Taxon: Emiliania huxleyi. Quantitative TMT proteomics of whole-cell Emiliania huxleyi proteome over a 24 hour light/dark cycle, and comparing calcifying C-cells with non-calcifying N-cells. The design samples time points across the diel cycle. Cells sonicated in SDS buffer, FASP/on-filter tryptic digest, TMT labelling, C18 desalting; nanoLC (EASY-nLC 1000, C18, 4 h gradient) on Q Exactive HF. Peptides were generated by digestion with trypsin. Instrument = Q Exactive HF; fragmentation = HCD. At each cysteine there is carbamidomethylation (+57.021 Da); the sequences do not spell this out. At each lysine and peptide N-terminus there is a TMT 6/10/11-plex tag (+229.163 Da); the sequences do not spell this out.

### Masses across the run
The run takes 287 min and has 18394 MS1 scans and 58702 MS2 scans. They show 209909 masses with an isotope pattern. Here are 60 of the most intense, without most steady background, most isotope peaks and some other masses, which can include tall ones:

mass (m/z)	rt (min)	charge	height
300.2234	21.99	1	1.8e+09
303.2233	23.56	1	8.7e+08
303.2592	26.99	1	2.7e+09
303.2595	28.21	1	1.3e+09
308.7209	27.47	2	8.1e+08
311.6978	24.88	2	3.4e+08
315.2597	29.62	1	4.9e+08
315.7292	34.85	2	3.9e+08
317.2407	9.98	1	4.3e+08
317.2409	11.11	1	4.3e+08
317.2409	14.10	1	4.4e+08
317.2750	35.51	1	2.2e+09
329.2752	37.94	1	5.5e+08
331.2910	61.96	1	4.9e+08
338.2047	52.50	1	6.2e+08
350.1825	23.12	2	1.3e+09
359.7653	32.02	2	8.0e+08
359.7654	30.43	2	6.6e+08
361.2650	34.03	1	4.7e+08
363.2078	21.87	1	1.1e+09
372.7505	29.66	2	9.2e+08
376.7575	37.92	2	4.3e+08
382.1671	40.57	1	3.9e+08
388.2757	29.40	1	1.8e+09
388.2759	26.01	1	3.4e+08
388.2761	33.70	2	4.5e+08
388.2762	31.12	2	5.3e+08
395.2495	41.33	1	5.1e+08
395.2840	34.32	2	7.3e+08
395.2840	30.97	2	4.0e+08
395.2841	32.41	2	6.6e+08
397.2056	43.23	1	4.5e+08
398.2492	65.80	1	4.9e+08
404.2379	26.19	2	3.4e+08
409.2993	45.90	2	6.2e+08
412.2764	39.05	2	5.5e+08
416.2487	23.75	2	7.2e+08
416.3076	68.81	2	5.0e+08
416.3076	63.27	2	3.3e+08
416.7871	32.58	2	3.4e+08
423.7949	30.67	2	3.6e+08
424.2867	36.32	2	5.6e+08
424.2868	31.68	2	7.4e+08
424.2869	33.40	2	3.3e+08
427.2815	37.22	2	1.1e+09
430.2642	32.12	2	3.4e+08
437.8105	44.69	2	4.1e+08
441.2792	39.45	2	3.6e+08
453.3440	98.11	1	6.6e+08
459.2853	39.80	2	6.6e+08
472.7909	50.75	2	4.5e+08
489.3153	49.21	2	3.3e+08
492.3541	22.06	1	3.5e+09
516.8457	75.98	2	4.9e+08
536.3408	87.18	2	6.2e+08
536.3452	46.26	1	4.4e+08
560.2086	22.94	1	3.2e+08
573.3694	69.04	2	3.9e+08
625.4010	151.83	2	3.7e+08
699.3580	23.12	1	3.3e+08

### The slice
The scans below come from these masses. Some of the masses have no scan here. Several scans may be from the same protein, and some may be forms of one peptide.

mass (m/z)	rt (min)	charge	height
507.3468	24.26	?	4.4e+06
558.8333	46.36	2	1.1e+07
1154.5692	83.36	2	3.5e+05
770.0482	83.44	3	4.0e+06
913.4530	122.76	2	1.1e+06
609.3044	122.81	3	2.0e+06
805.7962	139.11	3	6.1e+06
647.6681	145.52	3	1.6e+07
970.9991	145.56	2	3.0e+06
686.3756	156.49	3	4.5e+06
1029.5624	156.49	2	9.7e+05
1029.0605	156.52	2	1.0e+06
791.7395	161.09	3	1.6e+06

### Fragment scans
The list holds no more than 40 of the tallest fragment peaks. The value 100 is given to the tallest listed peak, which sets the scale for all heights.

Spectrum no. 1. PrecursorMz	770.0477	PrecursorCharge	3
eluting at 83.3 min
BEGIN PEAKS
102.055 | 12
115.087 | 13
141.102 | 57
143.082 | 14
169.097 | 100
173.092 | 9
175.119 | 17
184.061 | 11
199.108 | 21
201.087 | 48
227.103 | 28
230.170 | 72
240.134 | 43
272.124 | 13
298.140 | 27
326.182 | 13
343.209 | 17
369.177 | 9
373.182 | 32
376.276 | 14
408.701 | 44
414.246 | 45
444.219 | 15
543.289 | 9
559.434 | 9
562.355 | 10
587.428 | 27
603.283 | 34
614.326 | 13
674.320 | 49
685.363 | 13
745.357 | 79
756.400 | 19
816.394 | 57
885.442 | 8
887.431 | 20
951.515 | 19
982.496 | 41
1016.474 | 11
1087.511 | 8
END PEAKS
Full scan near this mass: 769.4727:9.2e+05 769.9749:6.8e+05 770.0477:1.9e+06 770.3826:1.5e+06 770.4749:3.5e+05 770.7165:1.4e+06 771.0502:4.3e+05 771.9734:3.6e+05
Matched peaks: {"169.097": "int. AP", "745.357": "b5+", "230.170": "tag ion", "816.394": "b6+", "141.102": "int. AP-CO", "674.320": "b4+", "201.087": "int. AE", "414.246": "y4+", "240.134": "int. APA", "982.496": "y10+", "603.283": "b3+", "227.103": "int. PE", "298.140": "int. EAP", "199.108": "int. PE-CO", "887.431": "b7+", "756.400": "y8+", "175.119": "y1+", "343.209": "y3+", "143.082": "int. AA", "272.124": "int. AAE", "614.326": "y6+", "326.182": "y3-NH3+", "685.363": "y7+", "115.087": "int. AA-CO", "102.055": "imm(E)", "1016.474": "b8+", "543.289": "y5+", "369.177": "int. AEAP", "173.092": "int. AE-CO", "1087.511": "b9+", "885.442": "y9+"}
Putative peptide: EEDAAAAEAPAAPEAAAEAPAR
How sure: confident
Lower-ranked matches: none found

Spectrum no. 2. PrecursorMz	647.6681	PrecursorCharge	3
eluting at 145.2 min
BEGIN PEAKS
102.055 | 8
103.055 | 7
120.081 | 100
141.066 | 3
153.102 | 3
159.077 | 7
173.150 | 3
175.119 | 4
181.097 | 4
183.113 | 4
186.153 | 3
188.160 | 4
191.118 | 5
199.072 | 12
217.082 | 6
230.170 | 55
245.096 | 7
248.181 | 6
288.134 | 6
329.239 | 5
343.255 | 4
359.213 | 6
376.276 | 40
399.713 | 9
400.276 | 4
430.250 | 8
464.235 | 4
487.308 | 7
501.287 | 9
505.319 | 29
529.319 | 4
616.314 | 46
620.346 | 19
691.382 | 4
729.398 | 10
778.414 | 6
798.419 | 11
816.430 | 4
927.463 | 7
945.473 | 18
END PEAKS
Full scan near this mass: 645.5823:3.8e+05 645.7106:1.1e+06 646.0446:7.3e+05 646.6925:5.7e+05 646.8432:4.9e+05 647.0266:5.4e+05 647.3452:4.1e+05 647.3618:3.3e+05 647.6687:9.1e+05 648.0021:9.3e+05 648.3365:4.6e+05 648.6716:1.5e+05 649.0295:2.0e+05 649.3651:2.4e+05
Matched peaks: {"120.081": "imm(F)", "230.170": "tag ion", "616.314": "b4+", "376.276": "y1+", "505.319": "y2+", "620.346": "y3+", "945.473": "b7+", "199.072": "int. SE-H2O", "798.419": "b6-H2O+", "729.398": "b5+", "501.287": "b3+", "430.250": "b2+", "102.055": "imm(E)", "487.308": "y2-H2O+", "927.463": "b7-H2O+", "159.077": "int. AS", "359.213": "b1+", "778.414": "y5+", "217.082": "int. SE", "691.382": "y4+", "816.430": "b6+", "141.066": "int. AS-H2O"}
Putative peptide: EAADLSEFASADEK
How sure: confident
Lower-ranked matches: none found

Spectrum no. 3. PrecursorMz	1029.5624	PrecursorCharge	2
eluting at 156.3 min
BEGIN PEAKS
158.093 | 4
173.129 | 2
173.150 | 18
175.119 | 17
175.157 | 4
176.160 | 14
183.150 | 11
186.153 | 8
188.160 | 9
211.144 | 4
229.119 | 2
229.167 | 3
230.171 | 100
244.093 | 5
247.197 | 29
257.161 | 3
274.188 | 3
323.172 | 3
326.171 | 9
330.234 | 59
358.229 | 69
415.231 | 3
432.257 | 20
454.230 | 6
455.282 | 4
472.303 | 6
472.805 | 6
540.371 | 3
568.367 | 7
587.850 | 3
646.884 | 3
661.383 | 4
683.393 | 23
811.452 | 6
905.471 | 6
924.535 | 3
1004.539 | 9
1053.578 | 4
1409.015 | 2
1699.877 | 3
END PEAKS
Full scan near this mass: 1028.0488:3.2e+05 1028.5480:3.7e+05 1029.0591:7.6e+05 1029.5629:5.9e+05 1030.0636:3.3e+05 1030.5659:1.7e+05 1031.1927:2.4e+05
Matched peaks: {"230.171": "tag ion", "358.229": "b1+", "330.234": "a1+", "683.393": "b4+", "432.257": "y4+", "175.119": "y1+", "183.150": "int. PL-CO", "1004.539": "y10+", "326.171": "int. PLD", "568.367": "b3+", "905.471": "y9+", "454.230": "int. PLDQ", "811.452": "b5+", "244.093": "int. DQ", "211.144": "int. PL", "455.282": "b2+", "1053.578": "b7+", "158.093": "y1-NH3+", "257.161": "y2-NH3+", "415.231": "y4-NH3+", "274.188": "y2+", "540.371": "a3+", "1699.877": "y16+", "924.535": "b6+", "229.119": "int. LD"}
Putative peptide: QPLDQLEVGSTVEGTVR isolated at M+1
How sure: confident
Lower-ranked matches: none found

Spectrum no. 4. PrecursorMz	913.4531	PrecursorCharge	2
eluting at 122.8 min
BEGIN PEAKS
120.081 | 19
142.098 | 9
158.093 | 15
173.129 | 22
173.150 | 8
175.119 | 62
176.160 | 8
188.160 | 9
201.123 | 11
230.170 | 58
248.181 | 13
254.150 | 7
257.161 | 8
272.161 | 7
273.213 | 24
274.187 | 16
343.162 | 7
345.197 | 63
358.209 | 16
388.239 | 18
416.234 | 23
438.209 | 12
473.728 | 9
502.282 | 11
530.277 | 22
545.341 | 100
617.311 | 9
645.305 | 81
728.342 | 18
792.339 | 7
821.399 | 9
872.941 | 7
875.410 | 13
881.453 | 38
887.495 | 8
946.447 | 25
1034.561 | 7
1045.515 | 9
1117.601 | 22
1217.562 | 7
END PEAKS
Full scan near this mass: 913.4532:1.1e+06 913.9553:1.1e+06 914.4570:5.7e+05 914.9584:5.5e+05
Matched peaks: {"545.341": "y5+", "645.305": "b4+", "345.197": "b1+", "175.119": "y1+", "230.170": "tag ion", "881.453": "precursor-CH4SO++", "946.447": "b7-CH4SO+", "416.234": "b2+", "173.129": "int. VT-CO", "1117.601": "y11-CH4SO+", "530.277": "b3+", "120.081": "imm(F)", "388.239": "a2+", "728.342": "b5-CH4SO+", "358.209": "y3-NH3+", "274.187": "y2+", "158.093": "y1-NH3+", "875.410": "b6-CH4SO+", "502.282": "a3+", "201.123": "int. VT", "617.311": "a4+", "1045.515": "b8-CH4SO+", "257.161": "y2-NH3+", "887.495": "y9+", "254.150": "int. AVT-H2O", "343.162": "int. AVGD", "792.339": "b5+", "1034.561": "y10+", "1217.562": "b10-CH4SO+", "272.161": "int. AVT"}
Putative peptide: DANDM[Oxidation]FAVGDAVTVR
How sure: confident
Lower-ranked matches: none found

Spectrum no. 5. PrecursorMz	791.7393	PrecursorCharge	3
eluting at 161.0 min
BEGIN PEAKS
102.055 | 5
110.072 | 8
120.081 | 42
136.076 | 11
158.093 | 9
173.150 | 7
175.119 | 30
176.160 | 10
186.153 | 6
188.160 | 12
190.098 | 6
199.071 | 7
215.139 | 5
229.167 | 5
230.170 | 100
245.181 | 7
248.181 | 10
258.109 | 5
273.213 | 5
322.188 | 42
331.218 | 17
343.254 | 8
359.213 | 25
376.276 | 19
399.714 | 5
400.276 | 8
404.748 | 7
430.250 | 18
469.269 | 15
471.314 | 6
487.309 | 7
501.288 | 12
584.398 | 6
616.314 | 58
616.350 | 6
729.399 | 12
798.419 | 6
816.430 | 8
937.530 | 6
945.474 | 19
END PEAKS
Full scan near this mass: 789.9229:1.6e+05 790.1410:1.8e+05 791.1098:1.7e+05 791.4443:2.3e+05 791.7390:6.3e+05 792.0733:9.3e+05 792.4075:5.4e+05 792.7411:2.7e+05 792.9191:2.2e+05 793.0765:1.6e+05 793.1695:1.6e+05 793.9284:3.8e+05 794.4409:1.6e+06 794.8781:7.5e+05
Relative to scan 2, this peptide measures about 432.21 Da heavier. The peaks in common include scan 2's b1+, b2+, b3+, b4+, b5+, b6+ and b7+. Shifted by that mass: scan 2's y2+ to 937.530 (y5+ here).
Matched peaks: {"230.170": "tag ion", "616.314": "b4+", "120.081": "imm(F)", "322.188": "y2+", "175.119": "y1+", "359.213": "b1+", "945.474": "b7+", "430.250": "b2+", "331.218": "a1+", "469.269": "y5++", "729.399": "b5+", "501.288": "b3+", "158.093": "y1-NH3+", "816.430": "b6+", "404.748": "y4++", "487.309": "int. EK", "937.530": "y5+", "616.350": "int. EKE", "798.419": "b6-H2O+", "102.055": "imm(E)", "258.109": "int. AAD"}
Putative peptide: EAADLSEFASADEKEFR
How sure: confident
Lower-ranked matches: none found

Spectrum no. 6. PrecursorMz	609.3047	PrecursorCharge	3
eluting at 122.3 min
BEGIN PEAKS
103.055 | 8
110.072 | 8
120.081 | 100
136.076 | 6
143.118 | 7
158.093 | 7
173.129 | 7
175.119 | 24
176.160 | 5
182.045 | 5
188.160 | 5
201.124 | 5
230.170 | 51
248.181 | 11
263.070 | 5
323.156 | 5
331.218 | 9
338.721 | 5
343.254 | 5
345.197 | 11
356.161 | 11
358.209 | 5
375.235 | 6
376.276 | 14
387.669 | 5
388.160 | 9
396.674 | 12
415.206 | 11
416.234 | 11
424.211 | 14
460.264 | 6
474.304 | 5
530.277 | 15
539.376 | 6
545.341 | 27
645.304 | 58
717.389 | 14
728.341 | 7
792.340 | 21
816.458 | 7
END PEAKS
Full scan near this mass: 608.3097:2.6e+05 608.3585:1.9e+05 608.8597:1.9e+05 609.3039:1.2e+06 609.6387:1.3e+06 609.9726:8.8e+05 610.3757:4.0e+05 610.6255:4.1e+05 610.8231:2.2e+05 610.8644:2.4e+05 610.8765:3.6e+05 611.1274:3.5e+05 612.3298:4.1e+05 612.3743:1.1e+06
The same neutral mass as scan 4, in a different charge state. The peaks in common include that scan's b1+, b2+, b3+, b4+, b5+, y1+ and y5+.
Matched peaks: {"120.081": "imm(F)", "645.304": "b4+", "230.170": "tag ion", "545.341": "y5+", "175.119": "y1+", "792.340": "b5+", "530.277": "b3+", "717.389": "y7+", "416.234": "b2+", "345.197": "b1+", "816.458": "y8+", "173.129": "int. VT-CO", "158.093": "y1-NH3+", "728.341": "b5-CH4SO+", "375.235": "y3+", "201.124": "int. VT", "263.070": "int. DM[Oxidation]", "358.209": "y3-NH3+", "474.304": "y4+"}
Putative peptide: DANDM[Oxidation]FAVGDAVTVR
How sure: confident
Lower-ranked matches: none found

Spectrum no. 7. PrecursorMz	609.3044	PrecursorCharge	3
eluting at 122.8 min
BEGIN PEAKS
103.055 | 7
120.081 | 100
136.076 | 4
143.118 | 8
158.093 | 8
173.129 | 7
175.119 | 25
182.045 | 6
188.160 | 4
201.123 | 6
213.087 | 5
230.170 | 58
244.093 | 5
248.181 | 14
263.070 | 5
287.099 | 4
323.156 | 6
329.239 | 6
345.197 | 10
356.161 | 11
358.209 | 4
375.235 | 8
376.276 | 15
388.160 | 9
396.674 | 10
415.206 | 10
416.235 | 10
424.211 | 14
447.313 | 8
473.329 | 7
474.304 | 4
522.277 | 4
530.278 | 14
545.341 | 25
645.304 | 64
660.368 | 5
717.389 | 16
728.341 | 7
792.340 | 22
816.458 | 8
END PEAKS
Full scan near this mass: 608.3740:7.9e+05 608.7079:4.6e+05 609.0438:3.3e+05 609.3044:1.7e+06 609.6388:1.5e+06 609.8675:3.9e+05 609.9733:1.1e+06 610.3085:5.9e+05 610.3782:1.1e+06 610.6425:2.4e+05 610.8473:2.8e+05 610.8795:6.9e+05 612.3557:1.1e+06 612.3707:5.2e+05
Same neutral mass as scan 4, in a different charge state and at about the same time. The peaks in common include scan 4's b1+, b2+, b3+, b4+, b5+, y1+ and y5+.
Matched peaks: {"120.081": "imm(F)", "645.304": "b4+", "230.170": "tag ion", "545.341": "y5+", "175.119": "y1+", "792.340": "b5+", "717.389": "y7+", "530.278": "b3+", "416.235": "b2+", "345.197": "b1+", "816.458": "y8+", "158.093": "y1-NH3+", "375.235": "y3+", "173.129": "int. VT-CO", "728.341": "b5-CH4SO+", "201.123": "int. VT", "244.093": "int. GDA", "263.070": "int. DM[Oxidation]", "660.368": "y6+", "474.304": "y4+", "358.209": "y3-NH3+"}
Putative peptide: DANDM[Oxidation]FAVGDAVTVR
How sure: confident
Lower-ranked matches: none found

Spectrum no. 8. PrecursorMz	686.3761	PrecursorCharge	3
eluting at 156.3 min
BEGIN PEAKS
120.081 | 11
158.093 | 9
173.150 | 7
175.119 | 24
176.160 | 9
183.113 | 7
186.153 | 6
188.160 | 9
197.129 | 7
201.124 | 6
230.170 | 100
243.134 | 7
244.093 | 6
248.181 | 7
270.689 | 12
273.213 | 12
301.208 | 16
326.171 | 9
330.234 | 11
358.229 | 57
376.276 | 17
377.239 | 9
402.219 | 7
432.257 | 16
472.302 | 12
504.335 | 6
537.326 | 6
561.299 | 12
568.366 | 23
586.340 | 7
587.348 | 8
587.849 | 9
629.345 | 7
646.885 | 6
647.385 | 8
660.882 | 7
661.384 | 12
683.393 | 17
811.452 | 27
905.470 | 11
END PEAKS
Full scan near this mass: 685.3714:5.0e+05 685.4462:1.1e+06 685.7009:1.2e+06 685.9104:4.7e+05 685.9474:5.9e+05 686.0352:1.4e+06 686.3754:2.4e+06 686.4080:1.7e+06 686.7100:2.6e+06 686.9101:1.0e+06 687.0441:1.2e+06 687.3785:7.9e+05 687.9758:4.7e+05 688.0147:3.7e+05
Matched peaks: {"230.170": "tag ion", "358.229": "b1+", "811.452": "b5+", "175.119": "y1+", "568.366": "b3+", "683.393": "b4+", "432.257": "y4+", "561.299": "y5+", "905.470": "y9+", "330.234": "a1+", "158.093": "y1-NH3+", "326.171": "int. PLD"}
Putative peptide: QPLDQLEVGSTVEGTVR
How sure: confident
Lower-ranked matches: none found

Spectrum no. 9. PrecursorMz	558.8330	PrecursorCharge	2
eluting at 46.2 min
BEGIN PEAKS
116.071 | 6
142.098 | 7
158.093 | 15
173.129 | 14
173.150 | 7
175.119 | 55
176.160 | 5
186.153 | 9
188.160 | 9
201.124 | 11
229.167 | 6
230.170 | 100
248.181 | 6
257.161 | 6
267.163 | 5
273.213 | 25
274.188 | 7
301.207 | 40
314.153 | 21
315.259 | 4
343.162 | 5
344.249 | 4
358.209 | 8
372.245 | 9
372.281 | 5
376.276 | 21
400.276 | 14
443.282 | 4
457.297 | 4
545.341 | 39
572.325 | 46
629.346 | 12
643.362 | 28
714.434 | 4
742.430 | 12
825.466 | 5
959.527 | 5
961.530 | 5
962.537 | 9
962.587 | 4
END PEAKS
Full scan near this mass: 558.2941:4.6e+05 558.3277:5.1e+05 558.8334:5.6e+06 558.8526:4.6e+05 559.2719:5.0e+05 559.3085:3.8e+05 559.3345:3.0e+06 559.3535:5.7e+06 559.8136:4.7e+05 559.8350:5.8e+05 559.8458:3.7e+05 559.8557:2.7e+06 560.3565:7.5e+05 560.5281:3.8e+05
Against scan 4, this peptide measures about 709.24 Da lighter. The peaks in common include scan 4's y1+, y2+ and y5+.
Matched peaks: {"230.170": "tag ion", "175.119": "y1+", "572.325": "b4+", "301.207": "b1+", "545.341": "y5+", "643.362": "b5+", "273.213": "a1+", "158.093": "y1-NH3+", "173.129": "int. VT-CO", "400.276": "b2+", "742.430": "b6+", "201.124": "int. VT", "358.209": "y3-NH3+", "274.188": "y2+", "257.161": "y2-NH3+", "825.466": "b7-H2O+", "372.281": "a2+", "343.162": "int. VGDA", "457.297": "b3+", "714.434": "a6+"}
Putative peptide: AVGDAVTVR
How sure: confident
Lower-ranked matches: none found

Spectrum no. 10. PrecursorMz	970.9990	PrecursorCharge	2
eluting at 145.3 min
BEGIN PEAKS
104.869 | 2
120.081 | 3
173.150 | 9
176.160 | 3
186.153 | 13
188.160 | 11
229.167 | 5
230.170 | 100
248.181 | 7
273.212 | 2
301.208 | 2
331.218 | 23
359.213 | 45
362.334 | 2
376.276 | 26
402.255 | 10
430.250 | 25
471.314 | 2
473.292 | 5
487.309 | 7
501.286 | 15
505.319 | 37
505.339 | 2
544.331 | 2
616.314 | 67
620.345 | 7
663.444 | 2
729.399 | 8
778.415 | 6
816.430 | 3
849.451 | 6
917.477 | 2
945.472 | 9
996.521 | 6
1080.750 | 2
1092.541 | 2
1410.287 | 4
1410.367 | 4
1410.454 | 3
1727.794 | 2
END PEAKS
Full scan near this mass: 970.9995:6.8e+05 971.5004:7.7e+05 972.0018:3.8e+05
Same neutral mass as scan 2, at another charge and at about the same time. Shared peaks include that scan's b4+, b5+, b6+, b7+, y1+, y2+, y3+ and y5+.
Matched peaks: {"230.170": "tag ion", "616.314": "b4+", "359.213": "b1+", "505.319": "y2+", "376.276": "y1+", "430.250": "b2+", "331.218": "a1+", "501.286": "b3+", "402.255": "a2+", "945.472": "b7+", "729.399": "b5+", "620.345": "y3+", "487.309": "y2-H2O+", "849.451": "y6+", "778.415": "y5+", "996.521": "y7+", "473.292": "a3+", "816.430": "b6+", "120.081": "imm(F)", "917.477": "a7+", "1092.541": "b8+"}
Putative peptide: EAADLSEFASADEK
How sure: confident
Lower-ranked matches: none found

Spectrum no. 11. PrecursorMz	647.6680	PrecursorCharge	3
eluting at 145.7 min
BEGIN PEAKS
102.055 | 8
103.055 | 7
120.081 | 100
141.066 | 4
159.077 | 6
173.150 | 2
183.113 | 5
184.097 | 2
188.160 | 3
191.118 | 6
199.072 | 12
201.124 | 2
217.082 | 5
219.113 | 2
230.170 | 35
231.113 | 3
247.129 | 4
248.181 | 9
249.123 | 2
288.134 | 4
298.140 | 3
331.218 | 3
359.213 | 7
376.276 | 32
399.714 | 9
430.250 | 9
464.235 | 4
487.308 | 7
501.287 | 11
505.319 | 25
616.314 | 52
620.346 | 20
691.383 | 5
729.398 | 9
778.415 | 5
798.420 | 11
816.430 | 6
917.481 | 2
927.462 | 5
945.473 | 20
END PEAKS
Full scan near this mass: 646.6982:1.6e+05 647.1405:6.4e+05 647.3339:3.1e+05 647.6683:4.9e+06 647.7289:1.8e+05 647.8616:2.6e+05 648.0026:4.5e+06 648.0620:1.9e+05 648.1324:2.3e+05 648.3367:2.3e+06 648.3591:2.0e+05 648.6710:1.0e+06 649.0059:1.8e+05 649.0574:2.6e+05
Same precursor as scan 2. Recurring here: that scan's b5+, b6+, b7+, y1+, y2+, y3+, y4+ and y5+.
Matched peaks: {"120.081": "imm(F)", "616.314": "b4+", "230.170": "tag ion", "376.276": "y1+", "505.319": "y2+", "945.473": "b7+", "620.346": "y3+", "199.072": "int. SE-H2O", "798.420": "b6-H2O+", "501.287": "b3+", "729.398": "b5+", "430.250": "b2+", "102.055": "imm(E)", "487.308": "y2-H2O+", "359.213": "b1+", "816.430": "b6+", "159.077": "int. AS", "191.118": "int. FA-CO", "927.462": "b7-H2O+", "691.383": "y4+", "778.415": "y5+", "183.113": "int. LS-H2O", "217.082": "int. SE", "141.066": "int. AS-H2O", "331.218": "a1+", "917.481": "a7+", "219.113": "int. FA", "201.124": "int. LS"}
Putative peptide: EAADLSEFASADEK
How sure: confident
Lower-ranked matches: none found

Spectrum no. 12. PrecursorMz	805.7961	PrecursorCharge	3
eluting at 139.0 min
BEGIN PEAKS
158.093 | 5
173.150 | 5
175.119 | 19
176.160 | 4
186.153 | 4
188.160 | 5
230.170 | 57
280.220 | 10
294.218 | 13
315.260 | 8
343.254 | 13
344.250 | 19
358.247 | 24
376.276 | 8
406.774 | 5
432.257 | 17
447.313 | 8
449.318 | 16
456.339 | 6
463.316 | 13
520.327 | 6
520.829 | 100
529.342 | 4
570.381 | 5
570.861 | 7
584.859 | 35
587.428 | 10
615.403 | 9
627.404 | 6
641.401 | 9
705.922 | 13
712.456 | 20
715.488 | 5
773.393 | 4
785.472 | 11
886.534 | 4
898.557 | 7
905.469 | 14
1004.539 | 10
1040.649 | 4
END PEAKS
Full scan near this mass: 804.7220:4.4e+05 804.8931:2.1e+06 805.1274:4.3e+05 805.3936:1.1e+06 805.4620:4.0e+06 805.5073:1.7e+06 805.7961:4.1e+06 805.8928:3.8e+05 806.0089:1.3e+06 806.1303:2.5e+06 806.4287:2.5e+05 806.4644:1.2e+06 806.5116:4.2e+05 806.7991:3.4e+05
Matched peaks: {"520.829": "b5++", "230.170": "tag ion", "584.859": "b6++", "358.247": "b2++", "175.119": "y1+", "432.257": "y4+", "905.469": "y9+", "705.922": "b8++", "294.218": "b1++", "463.316": "b4++", "587.428": "b1+", "1004.539": "y10+", "641.401": "b7++", "406.774": "b3++", "158.093": "y1-NH3+", "715.488": "b2+", "1040.649": "b5+"}
Putative peptide: KQPLDQLEVGSTVEGTVR isolated at M+1
How sure: confident
Lower-ranked matches: none found

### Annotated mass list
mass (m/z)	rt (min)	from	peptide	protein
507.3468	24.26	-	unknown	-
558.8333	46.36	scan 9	AVGDAVTVR	S1 motif domain-containing protein (R1C2D2)
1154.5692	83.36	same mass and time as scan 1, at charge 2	EEDAAAAEAPAAPEAAAEAPAR	S1 motif domain-containing protein (R1C2D2)
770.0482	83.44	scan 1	EEDAAAAEAPAAPEAAAEAPAR	S1 motif domain-containing protein (R1C2D2)
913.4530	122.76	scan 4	DANDM[Oxidation]FAVGDAVTVR	S1 motif domain-containing protein (R1C2D2)
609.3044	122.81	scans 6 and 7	DANDM[Oxidation]FAVGDAVTVR	S1 motif domain-containing protein (R1C2D2)
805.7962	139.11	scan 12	KQPLDQLEVGSTVEGTVR isolated at M+1	S1 motif domain-containing protein (R1C2D2)
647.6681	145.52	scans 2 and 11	EAADLSEFASADEK	S1 motif domain-containing protein (R1C2D2)
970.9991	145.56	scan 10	EAADLSEFASADEK	S1 motif domain-containing protein (R1C2D2)
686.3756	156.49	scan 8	QPLDQLEVGSTVEGTVR	S1 motif domain-containing protein (R1C2D2)
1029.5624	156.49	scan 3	QPLDQLEVGSTVEGTVR isolated at M+1	S1 motif domain-containing protein (R1C2D2)
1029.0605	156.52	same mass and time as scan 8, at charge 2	QPLDQLEVGSTVEGTVR	S1 motif domain-containing protein (R1C2D2)
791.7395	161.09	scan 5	EAADLSEFASADEKEFR	S1 motif domain-containing protein (R1C2D2)

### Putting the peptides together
- Scans 1, 2, 3, 4, 5, 6, 7, 8, 9, 10, 11 and 12: 7 peptides of S1 motif domain-containing protein (EMIHUDRAFT_436544, R1C2D2). These scans cover residues 46-67, 73-90, 121-135 and 166-182 of its 327 residues.